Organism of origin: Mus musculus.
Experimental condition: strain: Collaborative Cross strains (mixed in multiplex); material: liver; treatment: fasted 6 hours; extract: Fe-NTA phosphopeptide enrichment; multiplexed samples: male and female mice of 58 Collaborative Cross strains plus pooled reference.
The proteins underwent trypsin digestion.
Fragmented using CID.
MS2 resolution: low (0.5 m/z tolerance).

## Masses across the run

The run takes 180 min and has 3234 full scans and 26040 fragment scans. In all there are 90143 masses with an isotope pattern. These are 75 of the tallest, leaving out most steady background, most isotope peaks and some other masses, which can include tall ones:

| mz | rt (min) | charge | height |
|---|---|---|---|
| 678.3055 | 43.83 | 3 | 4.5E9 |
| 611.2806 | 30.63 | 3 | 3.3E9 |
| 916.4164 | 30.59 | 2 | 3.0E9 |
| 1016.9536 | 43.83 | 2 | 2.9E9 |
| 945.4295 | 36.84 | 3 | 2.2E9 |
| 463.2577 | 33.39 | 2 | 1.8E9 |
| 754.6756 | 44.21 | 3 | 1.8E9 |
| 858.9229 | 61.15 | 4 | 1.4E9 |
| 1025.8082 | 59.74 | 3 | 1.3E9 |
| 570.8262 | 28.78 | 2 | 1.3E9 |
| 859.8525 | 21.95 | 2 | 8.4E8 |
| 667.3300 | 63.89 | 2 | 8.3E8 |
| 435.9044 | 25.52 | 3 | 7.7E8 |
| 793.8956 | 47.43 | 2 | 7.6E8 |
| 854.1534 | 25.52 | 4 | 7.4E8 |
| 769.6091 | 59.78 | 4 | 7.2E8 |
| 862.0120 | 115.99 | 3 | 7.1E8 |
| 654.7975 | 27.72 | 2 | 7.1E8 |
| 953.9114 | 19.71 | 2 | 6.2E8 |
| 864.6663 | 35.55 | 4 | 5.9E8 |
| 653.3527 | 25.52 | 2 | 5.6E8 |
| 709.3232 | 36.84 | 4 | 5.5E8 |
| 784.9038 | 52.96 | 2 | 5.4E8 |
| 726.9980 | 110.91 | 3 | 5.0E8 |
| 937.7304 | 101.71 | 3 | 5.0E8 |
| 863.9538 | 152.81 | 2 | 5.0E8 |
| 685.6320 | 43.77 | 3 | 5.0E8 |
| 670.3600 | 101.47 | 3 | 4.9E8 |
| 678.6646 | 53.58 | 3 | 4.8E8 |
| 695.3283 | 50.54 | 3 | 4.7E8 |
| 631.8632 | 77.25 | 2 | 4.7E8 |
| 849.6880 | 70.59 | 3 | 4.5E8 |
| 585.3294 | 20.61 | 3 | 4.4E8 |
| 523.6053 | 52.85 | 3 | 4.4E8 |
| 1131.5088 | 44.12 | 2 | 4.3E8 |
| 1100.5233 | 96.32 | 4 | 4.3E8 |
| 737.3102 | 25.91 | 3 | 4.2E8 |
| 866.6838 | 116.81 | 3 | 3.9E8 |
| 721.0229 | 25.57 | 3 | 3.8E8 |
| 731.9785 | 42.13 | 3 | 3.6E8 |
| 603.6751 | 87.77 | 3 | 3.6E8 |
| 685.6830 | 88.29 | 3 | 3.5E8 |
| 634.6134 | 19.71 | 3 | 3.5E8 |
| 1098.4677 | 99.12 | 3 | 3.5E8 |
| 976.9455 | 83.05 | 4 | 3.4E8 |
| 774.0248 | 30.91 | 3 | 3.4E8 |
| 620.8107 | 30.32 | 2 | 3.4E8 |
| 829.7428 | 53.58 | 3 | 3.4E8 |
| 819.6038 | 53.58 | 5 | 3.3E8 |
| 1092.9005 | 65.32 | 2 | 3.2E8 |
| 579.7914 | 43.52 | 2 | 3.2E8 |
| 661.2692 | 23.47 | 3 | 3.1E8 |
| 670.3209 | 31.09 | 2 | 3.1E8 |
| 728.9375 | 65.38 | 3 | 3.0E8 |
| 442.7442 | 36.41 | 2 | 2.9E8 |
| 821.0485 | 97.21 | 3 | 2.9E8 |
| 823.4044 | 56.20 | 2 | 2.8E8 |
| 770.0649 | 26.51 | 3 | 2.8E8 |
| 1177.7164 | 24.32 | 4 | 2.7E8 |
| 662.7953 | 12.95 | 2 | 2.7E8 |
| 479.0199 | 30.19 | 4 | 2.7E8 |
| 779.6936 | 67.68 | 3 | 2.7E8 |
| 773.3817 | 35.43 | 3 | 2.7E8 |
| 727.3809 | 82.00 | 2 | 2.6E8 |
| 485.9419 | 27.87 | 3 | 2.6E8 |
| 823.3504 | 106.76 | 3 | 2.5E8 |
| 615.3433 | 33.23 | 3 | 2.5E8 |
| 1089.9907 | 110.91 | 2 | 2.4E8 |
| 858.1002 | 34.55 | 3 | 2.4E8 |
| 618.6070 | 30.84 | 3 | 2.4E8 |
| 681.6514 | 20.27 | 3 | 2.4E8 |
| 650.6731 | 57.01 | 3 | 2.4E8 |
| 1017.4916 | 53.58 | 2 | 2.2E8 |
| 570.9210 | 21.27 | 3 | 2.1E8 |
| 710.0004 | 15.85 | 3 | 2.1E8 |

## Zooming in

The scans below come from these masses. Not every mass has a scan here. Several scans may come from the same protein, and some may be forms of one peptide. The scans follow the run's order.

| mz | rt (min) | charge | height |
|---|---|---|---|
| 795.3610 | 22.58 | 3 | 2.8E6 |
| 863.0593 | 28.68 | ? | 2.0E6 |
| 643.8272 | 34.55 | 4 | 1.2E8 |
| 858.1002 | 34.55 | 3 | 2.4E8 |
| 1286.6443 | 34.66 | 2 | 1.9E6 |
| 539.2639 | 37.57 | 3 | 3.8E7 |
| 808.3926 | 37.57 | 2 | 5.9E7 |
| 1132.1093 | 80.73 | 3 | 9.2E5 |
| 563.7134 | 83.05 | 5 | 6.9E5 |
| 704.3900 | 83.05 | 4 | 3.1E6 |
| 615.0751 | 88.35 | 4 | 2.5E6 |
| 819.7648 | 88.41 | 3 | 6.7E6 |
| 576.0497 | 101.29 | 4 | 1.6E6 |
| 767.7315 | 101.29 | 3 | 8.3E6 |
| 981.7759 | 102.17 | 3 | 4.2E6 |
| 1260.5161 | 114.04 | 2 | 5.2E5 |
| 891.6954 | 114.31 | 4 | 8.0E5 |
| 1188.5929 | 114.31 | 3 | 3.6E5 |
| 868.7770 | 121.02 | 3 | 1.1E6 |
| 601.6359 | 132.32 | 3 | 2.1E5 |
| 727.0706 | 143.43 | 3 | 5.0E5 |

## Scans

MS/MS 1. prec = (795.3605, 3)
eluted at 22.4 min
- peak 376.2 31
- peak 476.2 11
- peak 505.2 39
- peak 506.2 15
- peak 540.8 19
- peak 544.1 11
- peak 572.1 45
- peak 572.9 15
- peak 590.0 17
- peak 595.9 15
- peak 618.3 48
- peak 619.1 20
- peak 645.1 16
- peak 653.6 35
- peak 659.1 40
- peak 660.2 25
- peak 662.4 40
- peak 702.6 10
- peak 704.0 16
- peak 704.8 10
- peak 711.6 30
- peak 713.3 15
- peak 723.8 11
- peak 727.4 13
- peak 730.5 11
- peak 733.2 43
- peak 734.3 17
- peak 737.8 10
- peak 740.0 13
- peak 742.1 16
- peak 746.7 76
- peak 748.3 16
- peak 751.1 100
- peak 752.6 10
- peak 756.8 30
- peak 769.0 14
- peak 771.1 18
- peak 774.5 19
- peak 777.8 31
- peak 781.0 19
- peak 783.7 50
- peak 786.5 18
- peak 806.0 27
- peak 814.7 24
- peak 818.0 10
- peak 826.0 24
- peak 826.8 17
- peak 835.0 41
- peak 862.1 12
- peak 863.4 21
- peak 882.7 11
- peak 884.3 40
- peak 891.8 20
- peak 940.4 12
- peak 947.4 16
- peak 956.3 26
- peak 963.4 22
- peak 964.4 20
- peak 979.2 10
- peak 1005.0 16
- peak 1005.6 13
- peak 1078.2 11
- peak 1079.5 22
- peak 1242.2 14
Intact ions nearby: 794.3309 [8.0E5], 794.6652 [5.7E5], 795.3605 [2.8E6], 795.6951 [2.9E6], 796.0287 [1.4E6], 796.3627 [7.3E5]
Peptide call: [+229.1629]-QGEDNS[+79.9663]HTQDTEDLEK[+229.1629], 90%; [+229.1629]-QGEDNSHT[+79.9663]QDTEDLEK[+229.1629], 10%
From: Protein LYRIC (Mtdh, Q80WJ7)
Matched peaks for the first candidate: 376.2 (y1), 505.2 (y2), 618.3 (y3), 733.2 (y4), 963.4 (y6), 863.4 (y12^2+), 544.1 (b3), 659.1 (b4), 653.6 (b9^2+), 711.6 (b10^2+), 884.3 (b13^2+), 940.4 (b14^2+), 540.8 (b8-98^2+), 662.4 (b10-98^2+), 777.8 (b12-98^2+), 835.0 (b13-98^2+), 1005.0 (b15^2+ or y15-18^2+), 506.2 (y2 iso1), 619.1 (y3 iso1), 734.3 (y4 iso1)

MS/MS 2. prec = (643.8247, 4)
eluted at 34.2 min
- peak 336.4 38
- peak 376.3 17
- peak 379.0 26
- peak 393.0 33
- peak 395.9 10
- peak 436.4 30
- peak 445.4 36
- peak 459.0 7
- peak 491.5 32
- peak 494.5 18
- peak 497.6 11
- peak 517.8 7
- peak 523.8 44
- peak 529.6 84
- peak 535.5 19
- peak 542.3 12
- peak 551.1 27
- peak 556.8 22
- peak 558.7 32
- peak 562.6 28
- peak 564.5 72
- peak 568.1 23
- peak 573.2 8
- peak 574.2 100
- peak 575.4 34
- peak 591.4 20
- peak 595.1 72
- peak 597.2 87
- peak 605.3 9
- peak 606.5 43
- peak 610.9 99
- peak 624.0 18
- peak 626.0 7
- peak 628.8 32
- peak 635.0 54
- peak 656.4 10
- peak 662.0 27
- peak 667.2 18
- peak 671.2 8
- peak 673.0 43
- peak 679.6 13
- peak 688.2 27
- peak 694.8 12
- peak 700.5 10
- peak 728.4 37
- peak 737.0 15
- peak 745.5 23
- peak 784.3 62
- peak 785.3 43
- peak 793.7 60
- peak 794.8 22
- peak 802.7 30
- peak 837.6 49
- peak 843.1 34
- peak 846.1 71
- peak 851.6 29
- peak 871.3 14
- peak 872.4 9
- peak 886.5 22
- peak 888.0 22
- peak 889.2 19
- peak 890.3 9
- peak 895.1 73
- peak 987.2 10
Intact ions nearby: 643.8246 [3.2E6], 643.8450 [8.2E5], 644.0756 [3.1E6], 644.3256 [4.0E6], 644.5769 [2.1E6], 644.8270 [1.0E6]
Peptide call: [+229.1629]-SQEPISNDQK[+229.1629]VS[+79.9663]DDDK[+229.1629], 99%
From: Protein LYRIC (Mtdh, Q80WJ7)
Matched peaks: 376.3 (y1), 491.5 (y2), 606.5 (y3), 494.5 (y6^2+), 737.0 (y8^2+), 851.6 (y10^2+), 895.1 (y11^2+), 597.2 (y11^3+), 635.0 (y12^3+), 667.2 (y13^3+), 445.4 (b2), 574.2 (b3), 551.1 (b8^2+), 793.7 (b10^2+), 843.1 (b11^2+), 395.9 (y5-98^2+), 688.2 (y8-98^2+), 459.0 (y8-98^3+), 745.5 (y9-98^2+), 802.7 (y10-98^2+)

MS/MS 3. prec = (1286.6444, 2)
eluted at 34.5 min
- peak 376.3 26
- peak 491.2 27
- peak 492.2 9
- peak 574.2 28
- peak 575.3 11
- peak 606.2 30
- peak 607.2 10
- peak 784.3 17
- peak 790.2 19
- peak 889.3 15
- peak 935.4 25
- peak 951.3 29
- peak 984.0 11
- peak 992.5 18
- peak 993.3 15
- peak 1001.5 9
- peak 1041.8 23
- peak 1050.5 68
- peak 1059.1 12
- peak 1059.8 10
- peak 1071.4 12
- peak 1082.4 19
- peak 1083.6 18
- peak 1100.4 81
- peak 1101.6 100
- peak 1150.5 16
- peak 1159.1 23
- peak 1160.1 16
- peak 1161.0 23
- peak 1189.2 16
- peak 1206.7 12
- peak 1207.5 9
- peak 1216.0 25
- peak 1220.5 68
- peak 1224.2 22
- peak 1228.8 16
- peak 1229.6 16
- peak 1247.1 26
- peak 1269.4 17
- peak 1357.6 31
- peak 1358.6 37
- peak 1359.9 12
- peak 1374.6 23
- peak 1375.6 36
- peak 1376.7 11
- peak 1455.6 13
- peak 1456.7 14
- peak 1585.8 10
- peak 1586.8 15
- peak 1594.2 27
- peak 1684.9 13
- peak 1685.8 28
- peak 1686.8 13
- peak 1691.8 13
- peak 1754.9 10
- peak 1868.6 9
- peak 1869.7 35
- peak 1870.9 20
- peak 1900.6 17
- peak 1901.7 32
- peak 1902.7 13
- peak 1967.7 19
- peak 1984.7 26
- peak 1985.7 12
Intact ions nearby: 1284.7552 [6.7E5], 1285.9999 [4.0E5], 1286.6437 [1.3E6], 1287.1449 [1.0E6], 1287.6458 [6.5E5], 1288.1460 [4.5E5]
Same neutral mass as scan 2, in a different charge state and at about the same time. Shared peaks include that scan's b3, y1, y2 and y3.
Peptide call: [+229.1629]-SQEPISNDQK[+229.1629]VS[+79.9663]DDDK[+229.1629], 99%
From: Protein LYRIC (Mtdh, Q80WJ7)
Matched peaks: 376.3 (y1), 491.2 (y2), 606.2 (y3), 1901.7 (y12), 951.3 (y12^2+), 574.2 (b3), 784.3 (b5), 1100.4 (b8), 1585.8 (b10), 1684.9 (b11), 984.0 (b13^2+), 790.2 (y5-98), 889.3 (y6-98), 1374.6 (y8-98), 1455.6 (y8-17), 1082.4 (b8-18), 992.5 (b14-98^2+), 1050.5 (b15-98^2+), 492.2 (y2 iso1), 575.3 (b3 iso1), 607.2 (y3 iso1), 1456.7 (y8-17 iso1), 1902.7 (y12 iso1)

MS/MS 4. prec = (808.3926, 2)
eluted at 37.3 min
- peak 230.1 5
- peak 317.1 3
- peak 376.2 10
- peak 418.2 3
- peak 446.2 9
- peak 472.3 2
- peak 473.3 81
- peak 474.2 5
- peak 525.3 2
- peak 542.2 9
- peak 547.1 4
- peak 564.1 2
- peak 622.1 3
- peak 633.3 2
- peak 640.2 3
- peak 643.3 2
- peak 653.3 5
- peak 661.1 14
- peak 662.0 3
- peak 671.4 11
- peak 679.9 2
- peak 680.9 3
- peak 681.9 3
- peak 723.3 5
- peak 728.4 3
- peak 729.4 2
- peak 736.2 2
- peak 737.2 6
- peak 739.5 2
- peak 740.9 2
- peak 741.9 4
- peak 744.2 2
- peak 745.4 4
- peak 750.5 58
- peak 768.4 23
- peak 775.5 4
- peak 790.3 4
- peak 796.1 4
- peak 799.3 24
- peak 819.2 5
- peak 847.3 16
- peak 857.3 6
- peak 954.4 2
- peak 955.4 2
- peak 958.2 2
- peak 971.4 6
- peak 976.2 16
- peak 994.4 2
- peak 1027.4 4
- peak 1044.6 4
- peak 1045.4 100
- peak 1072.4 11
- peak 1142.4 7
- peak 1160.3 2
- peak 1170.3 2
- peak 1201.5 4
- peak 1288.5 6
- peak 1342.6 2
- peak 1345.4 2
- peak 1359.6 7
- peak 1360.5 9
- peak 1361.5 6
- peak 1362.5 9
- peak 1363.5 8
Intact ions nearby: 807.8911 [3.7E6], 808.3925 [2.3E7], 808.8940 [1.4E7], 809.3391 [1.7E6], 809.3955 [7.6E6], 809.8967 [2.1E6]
Peptide call: [+229.1629]-SETNWES[+79.9663]PK[+229.1629], 99%
From: Protein LYRIC (Mtdh, Q80WJ7)
Matched peaks: 376.2 (y1), 473.3 (y2), 640.2 (y3), 955.4 (y5), 317.1 (b1), 446.2 (b2), 547.1 (b3), 661.1 (b4), 847.3 (b5), 976.2 (b6), 542.2 (y3-98), 671.4 (y4-98), 857.3 (y5-98), 971.4 (y6-98), 1072.4 (y7-98), 1201.5 (y8-98), 643.3 (b4-18), 1045.4 (b7-98), 1142.4 (b8-98), 418.2 (a2), 633.3 (a4), 799.3 (prec-18^2+), 474.2 (y2 iso1), 662.0 (b4 iso1)

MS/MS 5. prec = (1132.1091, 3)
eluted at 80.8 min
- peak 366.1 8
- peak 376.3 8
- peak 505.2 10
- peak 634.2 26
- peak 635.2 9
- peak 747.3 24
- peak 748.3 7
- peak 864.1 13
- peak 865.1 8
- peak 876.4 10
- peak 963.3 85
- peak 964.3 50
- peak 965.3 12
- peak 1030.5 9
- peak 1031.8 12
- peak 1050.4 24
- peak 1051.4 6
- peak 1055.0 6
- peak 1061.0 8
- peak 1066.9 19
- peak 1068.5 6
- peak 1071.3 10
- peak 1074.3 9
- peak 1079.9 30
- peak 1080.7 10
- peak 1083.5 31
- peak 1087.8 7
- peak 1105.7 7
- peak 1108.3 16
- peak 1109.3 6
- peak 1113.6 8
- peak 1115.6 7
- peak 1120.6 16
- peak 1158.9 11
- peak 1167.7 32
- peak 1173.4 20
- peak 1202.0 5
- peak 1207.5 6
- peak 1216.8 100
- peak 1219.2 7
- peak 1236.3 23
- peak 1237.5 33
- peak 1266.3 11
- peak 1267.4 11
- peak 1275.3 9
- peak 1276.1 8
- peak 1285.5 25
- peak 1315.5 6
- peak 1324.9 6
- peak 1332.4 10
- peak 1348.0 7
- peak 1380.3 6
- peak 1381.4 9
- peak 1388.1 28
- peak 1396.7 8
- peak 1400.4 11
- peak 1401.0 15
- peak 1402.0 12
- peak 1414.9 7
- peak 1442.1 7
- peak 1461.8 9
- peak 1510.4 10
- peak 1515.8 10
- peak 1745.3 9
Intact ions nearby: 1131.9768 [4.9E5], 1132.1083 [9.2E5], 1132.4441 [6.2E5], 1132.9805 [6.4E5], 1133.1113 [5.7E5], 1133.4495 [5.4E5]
Peptide call: [+229.1629]-NQDNYVSWS[+79.9663]DS[+79.9663]EDDDDDEEIEEK[+229.1629], 90%
From: Endoribonuclease Dicer (Dicer1, Q8R418)
Matched peaks: 376.3 (y1), 505.2 (y2), 634.2 (y3), 747.3 (y4), 876.4 (y5), 1120.6 (y7), 1079.9 (y15^2+), 1266.3 (y18^2+), 1461.8 (y21^2+), 864.1 (b5), 963.3 (b6), 1050.4 (b7), 1236.3 (b8), 1381.4 (b20^2+), 1510.4 (b22^2+), 1167.7 (y17-98^2+), 1207.5 (y17-18^2+), 1031.8 (b15-98^2+), 1275.3 (b19-98^2+), 1315.5 (b19-18^2+), 1396.7 (b21-98^2+), 1071.3 (b15-18^2+ or y15-17^2+), 1216.8 (y17^2+ or y18-98^2+), 1332.4 (b20-98^2+ or y9-18), 635.2 (y3 iso1), 748.3 (y4 iso1), 865.1 (b5 iso1), 964.3 (b6 iso1), 1051.4 (b7 iso1)

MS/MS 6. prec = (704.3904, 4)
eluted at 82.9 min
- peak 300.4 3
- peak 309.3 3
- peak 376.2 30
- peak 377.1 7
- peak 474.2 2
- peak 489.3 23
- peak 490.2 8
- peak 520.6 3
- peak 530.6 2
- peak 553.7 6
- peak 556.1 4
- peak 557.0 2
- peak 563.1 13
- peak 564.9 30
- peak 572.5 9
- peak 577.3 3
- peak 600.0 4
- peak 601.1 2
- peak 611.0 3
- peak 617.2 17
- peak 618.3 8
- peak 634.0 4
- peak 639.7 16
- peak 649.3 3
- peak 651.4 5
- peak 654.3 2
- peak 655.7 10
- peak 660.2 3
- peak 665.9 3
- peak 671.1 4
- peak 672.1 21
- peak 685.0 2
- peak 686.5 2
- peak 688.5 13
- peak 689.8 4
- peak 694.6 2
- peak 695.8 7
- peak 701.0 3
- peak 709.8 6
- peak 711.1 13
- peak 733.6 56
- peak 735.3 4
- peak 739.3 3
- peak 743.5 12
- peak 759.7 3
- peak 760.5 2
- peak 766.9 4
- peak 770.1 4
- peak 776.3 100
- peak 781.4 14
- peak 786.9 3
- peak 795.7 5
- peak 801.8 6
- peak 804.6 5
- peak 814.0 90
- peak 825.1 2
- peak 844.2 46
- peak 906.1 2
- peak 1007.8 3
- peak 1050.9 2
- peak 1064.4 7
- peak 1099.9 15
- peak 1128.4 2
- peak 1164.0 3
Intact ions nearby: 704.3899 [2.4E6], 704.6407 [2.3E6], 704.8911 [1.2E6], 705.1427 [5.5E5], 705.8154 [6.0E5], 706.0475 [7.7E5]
Peptide call: [+229.1629]-K[+229.1629]REEAAPPT[+79.9663]PAPDDLAQLK[+229.1629], 99%
From: Protein LYRIC (Mtdh, Q80WJ7)
Matched peaks: 376.2 (y1), 489.3 (y2), 617.2 (y3), 688.5 (y4), 564.9 (y8^2+), 743.5 (b2), 572.5 (b6^2+), 844.2 (b11^2+), 672.1 (b14^3+), 1099.9 (b16^2+), 733.6 (b16^3+), 776.3 (b17^3+), 814.0 (b18^3+), 711.1 (b9-98^2+), 1050.9 (b16-98^2+), 781.4 (b18-98^3+), 639.7 (b14-98^3+ or y10-18^2+), 377.1 (y1 iso1), 490.2 (y2 iso1), 618.3 (y3 iso1)

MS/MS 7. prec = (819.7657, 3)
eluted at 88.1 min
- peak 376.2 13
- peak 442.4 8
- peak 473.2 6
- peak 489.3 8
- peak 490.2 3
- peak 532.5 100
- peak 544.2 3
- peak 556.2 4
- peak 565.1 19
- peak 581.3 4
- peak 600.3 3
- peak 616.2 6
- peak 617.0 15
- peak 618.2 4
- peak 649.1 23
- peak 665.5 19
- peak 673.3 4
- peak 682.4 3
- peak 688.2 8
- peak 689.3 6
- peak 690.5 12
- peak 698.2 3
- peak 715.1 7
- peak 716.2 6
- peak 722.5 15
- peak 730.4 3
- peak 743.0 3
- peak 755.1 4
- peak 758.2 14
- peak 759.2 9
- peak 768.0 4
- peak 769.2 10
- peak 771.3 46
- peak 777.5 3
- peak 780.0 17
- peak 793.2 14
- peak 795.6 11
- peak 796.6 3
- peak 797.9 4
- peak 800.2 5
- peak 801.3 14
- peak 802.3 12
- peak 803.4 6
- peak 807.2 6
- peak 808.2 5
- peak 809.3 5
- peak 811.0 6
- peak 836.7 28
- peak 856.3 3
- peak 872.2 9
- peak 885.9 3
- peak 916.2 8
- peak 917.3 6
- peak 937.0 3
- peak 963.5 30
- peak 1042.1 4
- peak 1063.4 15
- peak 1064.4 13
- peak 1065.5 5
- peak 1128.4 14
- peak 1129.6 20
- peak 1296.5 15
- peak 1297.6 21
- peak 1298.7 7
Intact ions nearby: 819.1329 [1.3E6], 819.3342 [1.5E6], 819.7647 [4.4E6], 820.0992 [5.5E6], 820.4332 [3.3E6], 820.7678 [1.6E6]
Compared with scan 6, the neutral mass is about 357.26 Da lighter. Recurring here: that scan's y1, y2, y3 and y4. Shifted by that mass, divided by the ion's charge: scan 6's b11^2+ to 665.5 (b10^2+ here).
Peptide call: [+229.1629]-REEAAPPT[+79.9663]PAPDDLAQLK[+229.1629], 99%
From: Protein LYRIC (Mtdh, Q80WJ7)
Matched peaks: 376.2 (y1), 489.3 (y2), 617.0 (y3), 688.2 (y4), 801.3 (y5), 916.2 (y6), 1128.4 (y8), 1296.5 (y10), 649.1 (y10^2+), 715.1 (b4), 665.5 (b10^2+), 771.3 (b12^2+), 690.5 (y11-98^2+), 698.2 (b4-17), 769.2 (b5-17), 1063.4 (b8-98), 532.5 (b8-98^2+), 722.5 (b12-98^2+), 780.0 (b13-98^2+), 758.2 (a5), 836.7 (y13^2+ or b14-98^2+), 872.2 (y14^2+ or b15-98^2+), 490.2 (y2 iso1)

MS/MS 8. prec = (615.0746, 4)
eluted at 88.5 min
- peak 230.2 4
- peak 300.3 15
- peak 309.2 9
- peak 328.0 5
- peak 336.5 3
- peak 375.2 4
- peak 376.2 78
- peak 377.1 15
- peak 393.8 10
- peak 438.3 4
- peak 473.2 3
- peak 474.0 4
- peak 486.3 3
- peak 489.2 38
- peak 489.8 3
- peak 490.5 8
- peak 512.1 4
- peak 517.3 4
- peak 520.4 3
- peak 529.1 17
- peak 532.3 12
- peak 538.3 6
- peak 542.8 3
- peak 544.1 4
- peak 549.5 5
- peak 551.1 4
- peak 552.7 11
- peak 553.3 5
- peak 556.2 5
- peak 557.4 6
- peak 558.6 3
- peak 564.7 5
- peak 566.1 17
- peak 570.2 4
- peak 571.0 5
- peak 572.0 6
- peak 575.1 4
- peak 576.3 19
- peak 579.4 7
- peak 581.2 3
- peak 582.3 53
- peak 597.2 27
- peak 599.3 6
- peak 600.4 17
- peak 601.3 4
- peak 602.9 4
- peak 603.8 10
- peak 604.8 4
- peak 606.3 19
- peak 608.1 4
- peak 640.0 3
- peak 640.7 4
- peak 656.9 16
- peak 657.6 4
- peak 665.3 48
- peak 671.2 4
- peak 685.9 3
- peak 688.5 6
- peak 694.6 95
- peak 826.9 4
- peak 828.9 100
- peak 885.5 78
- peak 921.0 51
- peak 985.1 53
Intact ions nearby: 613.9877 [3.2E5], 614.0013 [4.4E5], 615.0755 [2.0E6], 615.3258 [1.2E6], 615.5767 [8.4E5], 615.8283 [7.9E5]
Same neutral mass as scan 7, at another charge and at about the same time. Shared peaks include scan 7's b10^2+, y1, y2 and y4.
Peptide call: [+229.1629]-REEAAPPT[+79.9663]PAPDDLAQLK[+229.1629], 99%
From: Protein LYRIC (Mtdh, Q80WJ7)
Matched peaks: 376.2 (y1), 489.2 (y2), 309.2 (y3^2+), 688.5 (y4), 393.8 (b5^2+), 665.3 (b10^2+), 828.9 (b13^2+), 885.5 (b14^2+), 921.0 (b15^2+), 985.1 (b16^2+), 532.3 (b8-98^2+), 600.4 (y9^2+ or y3-17), 377.1 (y1 iso1)

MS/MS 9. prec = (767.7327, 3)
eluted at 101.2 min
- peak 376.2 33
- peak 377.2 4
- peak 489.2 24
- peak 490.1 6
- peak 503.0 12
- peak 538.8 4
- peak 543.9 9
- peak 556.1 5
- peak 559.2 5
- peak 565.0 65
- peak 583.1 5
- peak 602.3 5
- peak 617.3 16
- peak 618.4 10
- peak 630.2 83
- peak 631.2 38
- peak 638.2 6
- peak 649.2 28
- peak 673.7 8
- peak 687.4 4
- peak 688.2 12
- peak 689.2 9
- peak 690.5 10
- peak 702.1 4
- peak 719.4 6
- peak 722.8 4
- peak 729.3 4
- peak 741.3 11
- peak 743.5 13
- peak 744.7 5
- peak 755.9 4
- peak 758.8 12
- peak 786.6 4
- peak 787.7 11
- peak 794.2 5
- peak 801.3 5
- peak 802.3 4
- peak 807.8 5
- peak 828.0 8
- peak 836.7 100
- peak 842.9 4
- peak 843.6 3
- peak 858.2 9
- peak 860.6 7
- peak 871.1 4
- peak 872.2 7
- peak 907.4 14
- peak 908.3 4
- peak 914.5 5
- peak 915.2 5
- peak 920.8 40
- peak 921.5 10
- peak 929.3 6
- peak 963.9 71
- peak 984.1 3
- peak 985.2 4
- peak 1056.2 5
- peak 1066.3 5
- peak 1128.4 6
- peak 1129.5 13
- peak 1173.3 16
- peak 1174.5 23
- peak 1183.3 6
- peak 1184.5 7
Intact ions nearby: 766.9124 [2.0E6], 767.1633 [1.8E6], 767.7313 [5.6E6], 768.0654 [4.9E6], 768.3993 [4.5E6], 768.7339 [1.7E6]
Relative to scan 8, this peptide measures about 156.09 Da lighter. Recurring here: that scan's y1, y2 and y4. Moved by the same mass, divided by the ion's charge: that scan's b15^2+ to 842.9 (b14^2+ here).
Peptide call: [+229.1629]-EEAAPPT[+79.9663]PAPDDLAQLK[+229.1629], 99%
From: Protein LYRIC (Mtdh, Q80WJ7)
Matched peaks: 376.2 (y1), 489.2 (y2), 617.3 (y3), 688.2 (y4), 801.3 (y5), 565.0 (y8^2+), 649.2 (y10^2+), 787.7 (y12^2+), 836.7 (y13^2+), 559.2 (b3), 630.2 (b4), 1173.3 (b9), 842.9 (b14^2+), 963.9 (b16^2+), 690.5 (y11-98^2+), 758.8 (b13-98^2+), 914.5 (b16-98^2+), 503.0 (b8-98^2+ or b7^2+), 858.2 (b15-98^2+ or y15-98^2+), 907.4 (b7-98 or y15^2+), 377.2 (y1 iso1), 490.1 (y2 iso1), 631.2 (b4 iso1)

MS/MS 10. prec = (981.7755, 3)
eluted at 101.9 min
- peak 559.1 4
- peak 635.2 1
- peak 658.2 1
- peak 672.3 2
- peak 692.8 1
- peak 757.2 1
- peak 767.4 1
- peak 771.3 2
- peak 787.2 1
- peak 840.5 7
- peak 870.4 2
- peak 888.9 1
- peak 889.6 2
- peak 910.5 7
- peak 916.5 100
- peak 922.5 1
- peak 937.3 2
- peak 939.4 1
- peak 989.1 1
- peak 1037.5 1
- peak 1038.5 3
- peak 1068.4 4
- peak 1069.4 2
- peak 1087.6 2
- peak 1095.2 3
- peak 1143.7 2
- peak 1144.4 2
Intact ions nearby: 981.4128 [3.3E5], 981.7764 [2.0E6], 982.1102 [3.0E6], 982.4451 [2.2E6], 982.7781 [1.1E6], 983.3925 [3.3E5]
Peptide call: [+229.1629]-DTVIIVS[+79.9663]EPS[+79.9663]EDEESHDLPSVTR, 90%; [+229.1629]-DTVIIVS[+79.9663]EPSEDEES[+79.9663]HDLPSVTR, 5%
From: SWI/SNF-related matrix-associated actin-dependent regulator of chromatin subfamily A containing DEAD/H box 1 (Smarcad1, Q04692)
Matched peaks for the first candidate: 559.1 (y5), 672.3 (y6), 889.6 (y15^2+), 870.4 (b6), 1068.4 (b8-98), 1069.4 (b8-98 iso1)

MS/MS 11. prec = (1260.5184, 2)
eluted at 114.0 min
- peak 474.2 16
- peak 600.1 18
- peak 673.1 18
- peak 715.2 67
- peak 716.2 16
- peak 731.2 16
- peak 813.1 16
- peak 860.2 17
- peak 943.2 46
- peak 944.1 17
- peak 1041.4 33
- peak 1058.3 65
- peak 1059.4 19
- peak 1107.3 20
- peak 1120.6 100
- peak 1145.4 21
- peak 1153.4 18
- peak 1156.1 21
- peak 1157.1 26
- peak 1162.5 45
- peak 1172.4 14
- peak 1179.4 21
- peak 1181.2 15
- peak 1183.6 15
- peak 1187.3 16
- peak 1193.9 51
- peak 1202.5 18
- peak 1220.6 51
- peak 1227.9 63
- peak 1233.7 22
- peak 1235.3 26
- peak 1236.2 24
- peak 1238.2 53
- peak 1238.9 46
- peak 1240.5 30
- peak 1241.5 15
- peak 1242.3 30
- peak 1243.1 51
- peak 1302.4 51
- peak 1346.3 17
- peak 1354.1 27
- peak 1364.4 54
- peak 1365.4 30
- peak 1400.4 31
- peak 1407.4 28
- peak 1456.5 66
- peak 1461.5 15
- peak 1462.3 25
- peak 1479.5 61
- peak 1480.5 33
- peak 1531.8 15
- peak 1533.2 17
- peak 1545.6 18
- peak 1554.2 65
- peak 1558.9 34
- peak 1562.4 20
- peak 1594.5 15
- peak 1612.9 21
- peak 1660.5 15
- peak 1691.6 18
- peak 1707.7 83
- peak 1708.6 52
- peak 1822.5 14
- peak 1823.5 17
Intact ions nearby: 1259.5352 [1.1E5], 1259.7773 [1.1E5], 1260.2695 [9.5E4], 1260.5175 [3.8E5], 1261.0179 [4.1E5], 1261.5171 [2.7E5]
Peptide call: [+229.1629]-DEGS[+79.9663]DIDDEDMEELLNDTR, 99%
From: ATP-dependent RNA helicase DDX55 (Ddx55, Q6ZPL9)
Matched peaks: 731.2 (y6), 860.2 (y7), 1120.6 (y9), 1235.3 (y10), 1364.4 (y11), 1479.5 (y12), 1594.5 (y13), 1707.7 (y14), 1822.5 (y15), 474.2 (b2), 813.1 (b5), 1041.4 (b7), 1156.1 (b8), 1400.4 (b10), 1660.5 (b12), 1461.5 (y12-18), 600.1 (b4-98), 715.2 (b5-98), 943.2 (b7-98), 1058.3 (b8-98), 1187.3 (b9-98), 1302.4 (b10-98), 1562.4 (b12-98), 1691.6 (b13-98), 716.2 (b5-98 iso1), 944.1 (b7-98 iso1), 1059.4 (b8-98 iso1), 1236.2 (y10 iso1), 1365.4 (y11 iso1), 1480.5 (y12 iso1), 1708.6 (y14 iso1), 1823.5 (y15 iso1)

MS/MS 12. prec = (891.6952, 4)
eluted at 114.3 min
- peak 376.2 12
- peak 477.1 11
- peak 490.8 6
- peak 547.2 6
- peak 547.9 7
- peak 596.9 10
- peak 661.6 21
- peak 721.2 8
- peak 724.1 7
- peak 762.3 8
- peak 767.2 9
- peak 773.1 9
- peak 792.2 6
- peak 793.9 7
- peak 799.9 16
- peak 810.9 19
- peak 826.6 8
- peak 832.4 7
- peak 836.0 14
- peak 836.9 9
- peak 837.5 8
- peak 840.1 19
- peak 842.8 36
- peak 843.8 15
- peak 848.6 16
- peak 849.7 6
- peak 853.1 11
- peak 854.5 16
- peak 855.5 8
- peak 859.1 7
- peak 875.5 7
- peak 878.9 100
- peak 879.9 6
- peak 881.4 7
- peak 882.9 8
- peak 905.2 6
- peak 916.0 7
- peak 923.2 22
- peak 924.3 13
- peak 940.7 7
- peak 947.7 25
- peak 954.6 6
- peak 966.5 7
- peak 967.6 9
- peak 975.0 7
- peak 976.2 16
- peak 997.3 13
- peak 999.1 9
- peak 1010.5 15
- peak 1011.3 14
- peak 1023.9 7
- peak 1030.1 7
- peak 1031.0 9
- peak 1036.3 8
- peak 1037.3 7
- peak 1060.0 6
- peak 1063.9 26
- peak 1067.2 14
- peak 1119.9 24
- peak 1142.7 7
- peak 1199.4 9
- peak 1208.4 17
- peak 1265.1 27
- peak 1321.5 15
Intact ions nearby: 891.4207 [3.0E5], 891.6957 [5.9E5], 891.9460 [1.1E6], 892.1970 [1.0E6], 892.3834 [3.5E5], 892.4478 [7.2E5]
Peptide call: [+229.1629]-ALQDSHVIVEGGSGEGQGS[+79.9663]PSLLLSDDETK[+229.1629], 90%; [+229.1629]-ALQDSHVIVEGGSGEGQGSPS[+79.9663]LLLSDDETK[+229.1629], 5%
From: TBC1 domain family member 9B (Tbc1d9b, Q5SVR0)
Matched peaks for the first candidate: 376.2 (y1), 477.1 (y2), 721.2 (y4), 923.2 (y6), 1036.3 (y7), 881.4 (b6), 490.8 (b7^2+), 547.2 (b8^2+), 596.9 (b9^2+), 1321.5 (b10), 854.5 (b15^2+), 947.7 (b17^2+), 976.2 (b18^2+), 1208.4 (b22^2+), 1265.1 (b23^2+), 905.2 (y6-18), 1010.5 (b19-98^2+), 836.0 (y5 or y13^2+), 924.3 (y6 iso1)

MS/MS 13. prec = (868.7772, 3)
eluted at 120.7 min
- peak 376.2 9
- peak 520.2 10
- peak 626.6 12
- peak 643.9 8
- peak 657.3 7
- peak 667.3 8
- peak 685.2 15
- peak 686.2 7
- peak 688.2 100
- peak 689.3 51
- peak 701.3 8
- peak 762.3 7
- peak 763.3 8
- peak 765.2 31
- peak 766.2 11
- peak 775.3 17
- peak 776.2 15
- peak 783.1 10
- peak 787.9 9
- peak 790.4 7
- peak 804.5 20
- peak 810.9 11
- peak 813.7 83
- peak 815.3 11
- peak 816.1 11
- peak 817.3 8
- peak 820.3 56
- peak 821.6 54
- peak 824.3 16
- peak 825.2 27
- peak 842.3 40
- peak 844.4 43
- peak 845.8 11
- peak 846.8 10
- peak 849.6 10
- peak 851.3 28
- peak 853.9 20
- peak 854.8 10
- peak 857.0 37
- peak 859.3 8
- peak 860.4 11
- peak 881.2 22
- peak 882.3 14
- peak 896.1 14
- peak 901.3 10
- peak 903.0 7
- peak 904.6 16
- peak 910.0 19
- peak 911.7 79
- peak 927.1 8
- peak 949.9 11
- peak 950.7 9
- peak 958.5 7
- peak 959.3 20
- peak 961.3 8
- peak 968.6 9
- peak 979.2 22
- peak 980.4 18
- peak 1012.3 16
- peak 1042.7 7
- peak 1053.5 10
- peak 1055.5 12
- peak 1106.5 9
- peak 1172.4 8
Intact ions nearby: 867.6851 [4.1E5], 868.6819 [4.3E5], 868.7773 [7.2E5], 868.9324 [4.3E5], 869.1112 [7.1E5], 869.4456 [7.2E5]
Peptide call: [+229.1629]-SVS[+79.9663]SIPVPQDIMDTHPASGK[+229.1629], 50%; [+229.1629]-SVSS[+79.9663]IPVPQDIMDTHPASGK[+229.1629], 35%; [+229.1629]-S[+79.9663]VSSIPVPQDIMDTHPASGK[+229.1629], 15%
From: Autophagy-related protein 16-1 (Atg16l1, Q8C0J2)
Matched peaks for the first candidate: 376.2 (y1), 520.2 (y3), 688.2 (y5), 825.2 (y6), 1172.4 (y9), 813.7 (y13^2+), 911.7 (y15^2+), 763.3 (y19^3+), 783.1 (b5), 979.2 (b7), 1042.7 (b17^2+), 685.2 (b5-98), 961.3 (b7-18), 910.0 (b15-98^2+), 949.9 (b15-18^2+), 958.5 (b16-98^2+), 765.2 (y12^2+ or b5-18), 881.2 (b7-98 or b14-18^2+), 1106.5 (b9-98 or b19-17^2+), 686.2 (b5-98 iso1), 689.3 (y5 iso1)

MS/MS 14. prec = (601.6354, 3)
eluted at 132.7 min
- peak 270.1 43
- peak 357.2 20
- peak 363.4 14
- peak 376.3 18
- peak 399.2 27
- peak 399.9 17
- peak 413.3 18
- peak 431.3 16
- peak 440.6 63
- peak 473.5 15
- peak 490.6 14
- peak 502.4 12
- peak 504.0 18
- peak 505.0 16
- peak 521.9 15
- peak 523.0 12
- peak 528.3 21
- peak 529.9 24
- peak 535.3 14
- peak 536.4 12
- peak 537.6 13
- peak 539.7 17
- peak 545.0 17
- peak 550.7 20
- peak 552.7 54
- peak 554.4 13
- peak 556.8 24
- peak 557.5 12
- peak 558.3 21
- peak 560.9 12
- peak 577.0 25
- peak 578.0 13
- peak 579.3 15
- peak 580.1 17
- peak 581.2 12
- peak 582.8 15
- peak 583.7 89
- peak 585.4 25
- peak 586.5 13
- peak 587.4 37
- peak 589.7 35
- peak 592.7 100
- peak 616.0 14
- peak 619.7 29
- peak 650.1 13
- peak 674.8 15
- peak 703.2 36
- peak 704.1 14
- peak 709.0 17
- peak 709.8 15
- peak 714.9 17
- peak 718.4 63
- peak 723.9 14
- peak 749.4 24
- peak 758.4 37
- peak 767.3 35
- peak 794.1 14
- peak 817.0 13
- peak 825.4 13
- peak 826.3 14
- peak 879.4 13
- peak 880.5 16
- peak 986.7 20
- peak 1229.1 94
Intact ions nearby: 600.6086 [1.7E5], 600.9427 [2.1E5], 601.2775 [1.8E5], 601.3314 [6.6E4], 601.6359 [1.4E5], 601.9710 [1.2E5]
Peptide call: [+229.1629]-SWLSPSVS[+79.9663]PPVSPGP, 80%; [+229.1629]-SWLSPS[+79.9663]VSPPVSPGP, 5%
From: Cyanocobalamin reductase / alkylcobalamin dealkylase (Mmachc, Q9CZD0)
Matched peaks for the first candidate: 270.1 (y3), 357.2 (y4), 703.2 (b4), 986.7 (b7), 723.9 (b11^2+), 767.3 (b12^2+), 535.3 (y6-18), 528.3 (b8-98^2+), 577.0 (b9-98^2+), 714.9 (b11-18^2+), 718.4 (b12-98^2+), 758.4 (b12-18^2+), 674.8 (b11-98^2+ or b10^2+), 704.1 (b4 iso1)

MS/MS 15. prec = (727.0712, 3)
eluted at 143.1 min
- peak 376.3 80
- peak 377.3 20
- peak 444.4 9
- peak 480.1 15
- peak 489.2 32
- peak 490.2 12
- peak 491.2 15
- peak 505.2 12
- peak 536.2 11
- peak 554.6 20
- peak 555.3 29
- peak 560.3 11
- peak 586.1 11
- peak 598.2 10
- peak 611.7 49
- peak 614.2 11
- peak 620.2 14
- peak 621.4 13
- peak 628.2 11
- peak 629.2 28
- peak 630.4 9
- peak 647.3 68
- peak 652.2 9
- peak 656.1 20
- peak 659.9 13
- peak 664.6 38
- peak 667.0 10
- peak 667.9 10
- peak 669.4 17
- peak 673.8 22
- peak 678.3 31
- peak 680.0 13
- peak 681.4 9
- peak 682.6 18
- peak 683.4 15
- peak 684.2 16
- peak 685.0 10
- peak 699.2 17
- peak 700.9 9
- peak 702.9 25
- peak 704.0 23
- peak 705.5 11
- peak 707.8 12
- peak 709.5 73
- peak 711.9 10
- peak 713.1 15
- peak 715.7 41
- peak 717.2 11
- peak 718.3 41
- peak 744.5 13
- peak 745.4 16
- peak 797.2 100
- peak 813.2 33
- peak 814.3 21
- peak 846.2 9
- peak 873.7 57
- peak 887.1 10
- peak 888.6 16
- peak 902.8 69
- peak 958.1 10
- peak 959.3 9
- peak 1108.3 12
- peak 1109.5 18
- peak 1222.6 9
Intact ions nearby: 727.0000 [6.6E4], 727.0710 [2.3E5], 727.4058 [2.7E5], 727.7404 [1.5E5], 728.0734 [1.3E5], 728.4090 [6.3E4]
Peptide call: [+229.1629]-DVALGQPVVLAC[+57.0215]S[+79.9663]ALK[+229.1629], 99%
From: Probable gluconokinase (Idnk, Q8R0J8)
Matched peaks: 376.3 (y1), 489.2 (y2), 560.3 (y3), 887.1 (y5), 684.2 (y10^2+), 628.2 (b4), 813.2 (b6), 505.2 (b8^2+), 611.7 (b10^2+), 647.3 (b11^2+), 846.2 (b14^2+), 902.8 (b15^2+), 629.2 (y4-98), 797.2 (b14-98^2+), 444.4 (y5^2+ or b2), 377.3 (y1 iso1), 490.2 (y2 iso1), 630.4 (y4-98 iso1), 814.3 (b6 iso1)

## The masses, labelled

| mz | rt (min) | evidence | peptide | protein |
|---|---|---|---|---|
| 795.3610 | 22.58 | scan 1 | [+229.1629]-QGEDNS[+79.9663]HTQDTEDLEK[+229.1629] (site uncertain) | Mtdh |
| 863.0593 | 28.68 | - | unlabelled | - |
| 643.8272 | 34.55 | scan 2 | [+229.1629]-SQEPISNDQK[+229.1629]VS[+79.9663]DDDK[+229.1629] | Mtdh |
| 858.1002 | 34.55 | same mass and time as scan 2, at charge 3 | [+229.1629]-SQEPISNDQK[+229.1629]VS[+79.9663]DDDK[+229.1629] | Mtdh |
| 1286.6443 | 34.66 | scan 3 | [+229.1629]-SQEPISNDQK[+229.1629]VS[+79.9663]DDDK[+229.1629] | Mtdh |
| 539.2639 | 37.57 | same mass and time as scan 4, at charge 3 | [+229.1629]-SETNWES[+79.9663]PK[+229.1629] | Mtdh |
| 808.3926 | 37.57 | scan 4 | [+229.1629]-SETNWES[+79.9663]PK[+229.1629] | Mtdh |
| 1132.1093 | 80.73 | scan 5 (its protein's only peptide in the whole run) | [+229.1629]-NQDNYVSWS[+79.9663]DS[+79.9663]EDDDDDEEIEEK[+229.1629] | Dicer1 (rests on one peptide) |
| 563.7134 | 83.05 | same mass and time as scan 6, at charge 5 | [+229.1629]-K[+229.1629]REEAAPPT[+79.9663]PAPDDLAQLK[+229.1629] | Mtdh |
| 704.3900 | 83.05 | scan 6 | [+229.1629]-K[+229.1629]REEAAPPT[+79.9663]PAPDDLAQLK[+229.1629] | Mtdh |
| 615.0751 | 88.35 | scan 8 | [+229.1629]-REEAAPPT[+79.9663]PAPDDLAQLK[+229.1629] | Mtdh |
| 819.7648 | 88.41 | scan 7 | [+229.1629]-REEAAPPT[+79.9663]PAPDDLAQLK[+229.1629] | Mtdh |
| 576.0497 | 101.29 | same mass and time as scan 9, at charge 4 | [+229.1629]-EEAAPPT[+79.9663]PAPDDLAQLK[+229.1629] | Mtdh |
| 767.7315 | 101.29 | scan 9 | [+229.1629]-EEAAPPT[+79.9663]PAPDDLAQLK[+229.1629] | Mtdh |
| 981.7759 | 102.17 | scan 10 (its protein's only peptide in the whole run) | [+229.1629]-DTVIIVS[+79.9663]EPS[+79.9663]EDEESHDLPSVTR (site uncertain) | Smarcad1 (rests on one peptide) |
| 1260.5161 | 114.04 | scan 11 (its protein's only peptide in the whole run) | [+229.1629]-DEGS[+79.9663]DIDDEDMEELLNDTR | Ddx55 (rests on one peptide) |
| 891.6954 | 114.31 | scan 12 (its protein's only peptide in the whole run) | [+229.1629]-ALQDSHVIVEGGSGEGQGS[+79.9663]PSLLLSDDETK[+229.1629] (site uncertain) | Tbc1d9b (rests on one peptide) |
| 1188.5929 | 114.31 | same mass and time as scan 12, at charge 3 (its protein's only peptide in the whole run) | [+229.1629]-ALQDSHVIVEGGSGEGQGS[+79.9663]PSLLLSDDETK[+229.1629] (site uncertain) | Tbc1d9b (rests on one peptide) |
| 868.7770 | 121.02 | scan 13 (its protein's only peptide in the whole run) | [+229.1629]-SVS[+79.9663]SIPVPQDIMDTHPASGK[+229.1629] (site uncertain) | Atg16l1 (rests on one peptide) |
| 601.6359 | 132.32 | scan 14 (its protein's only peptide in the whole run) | [+229.1629]-SWLSPSVS[+79.9663]PPVSPGP (site uncertain) | Mmachc (rests on one peptide) |
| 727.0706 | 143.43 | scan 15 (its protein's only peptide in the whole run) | [+229.1629]-DVALGQPVVLAC[+57.0215]S[+79.9663]ALK[+229.1629] | Idnk (rests on one peptide) |

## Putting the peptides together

- Scans 1, 2, 3, 4, 6, 7, 8 and 9: 6 peptides of Protein LYRIC (Mtdh, Q80WJ7). These scans cover residues 88-106, 412-427, 449-464 and 559-567 of its 579 residues.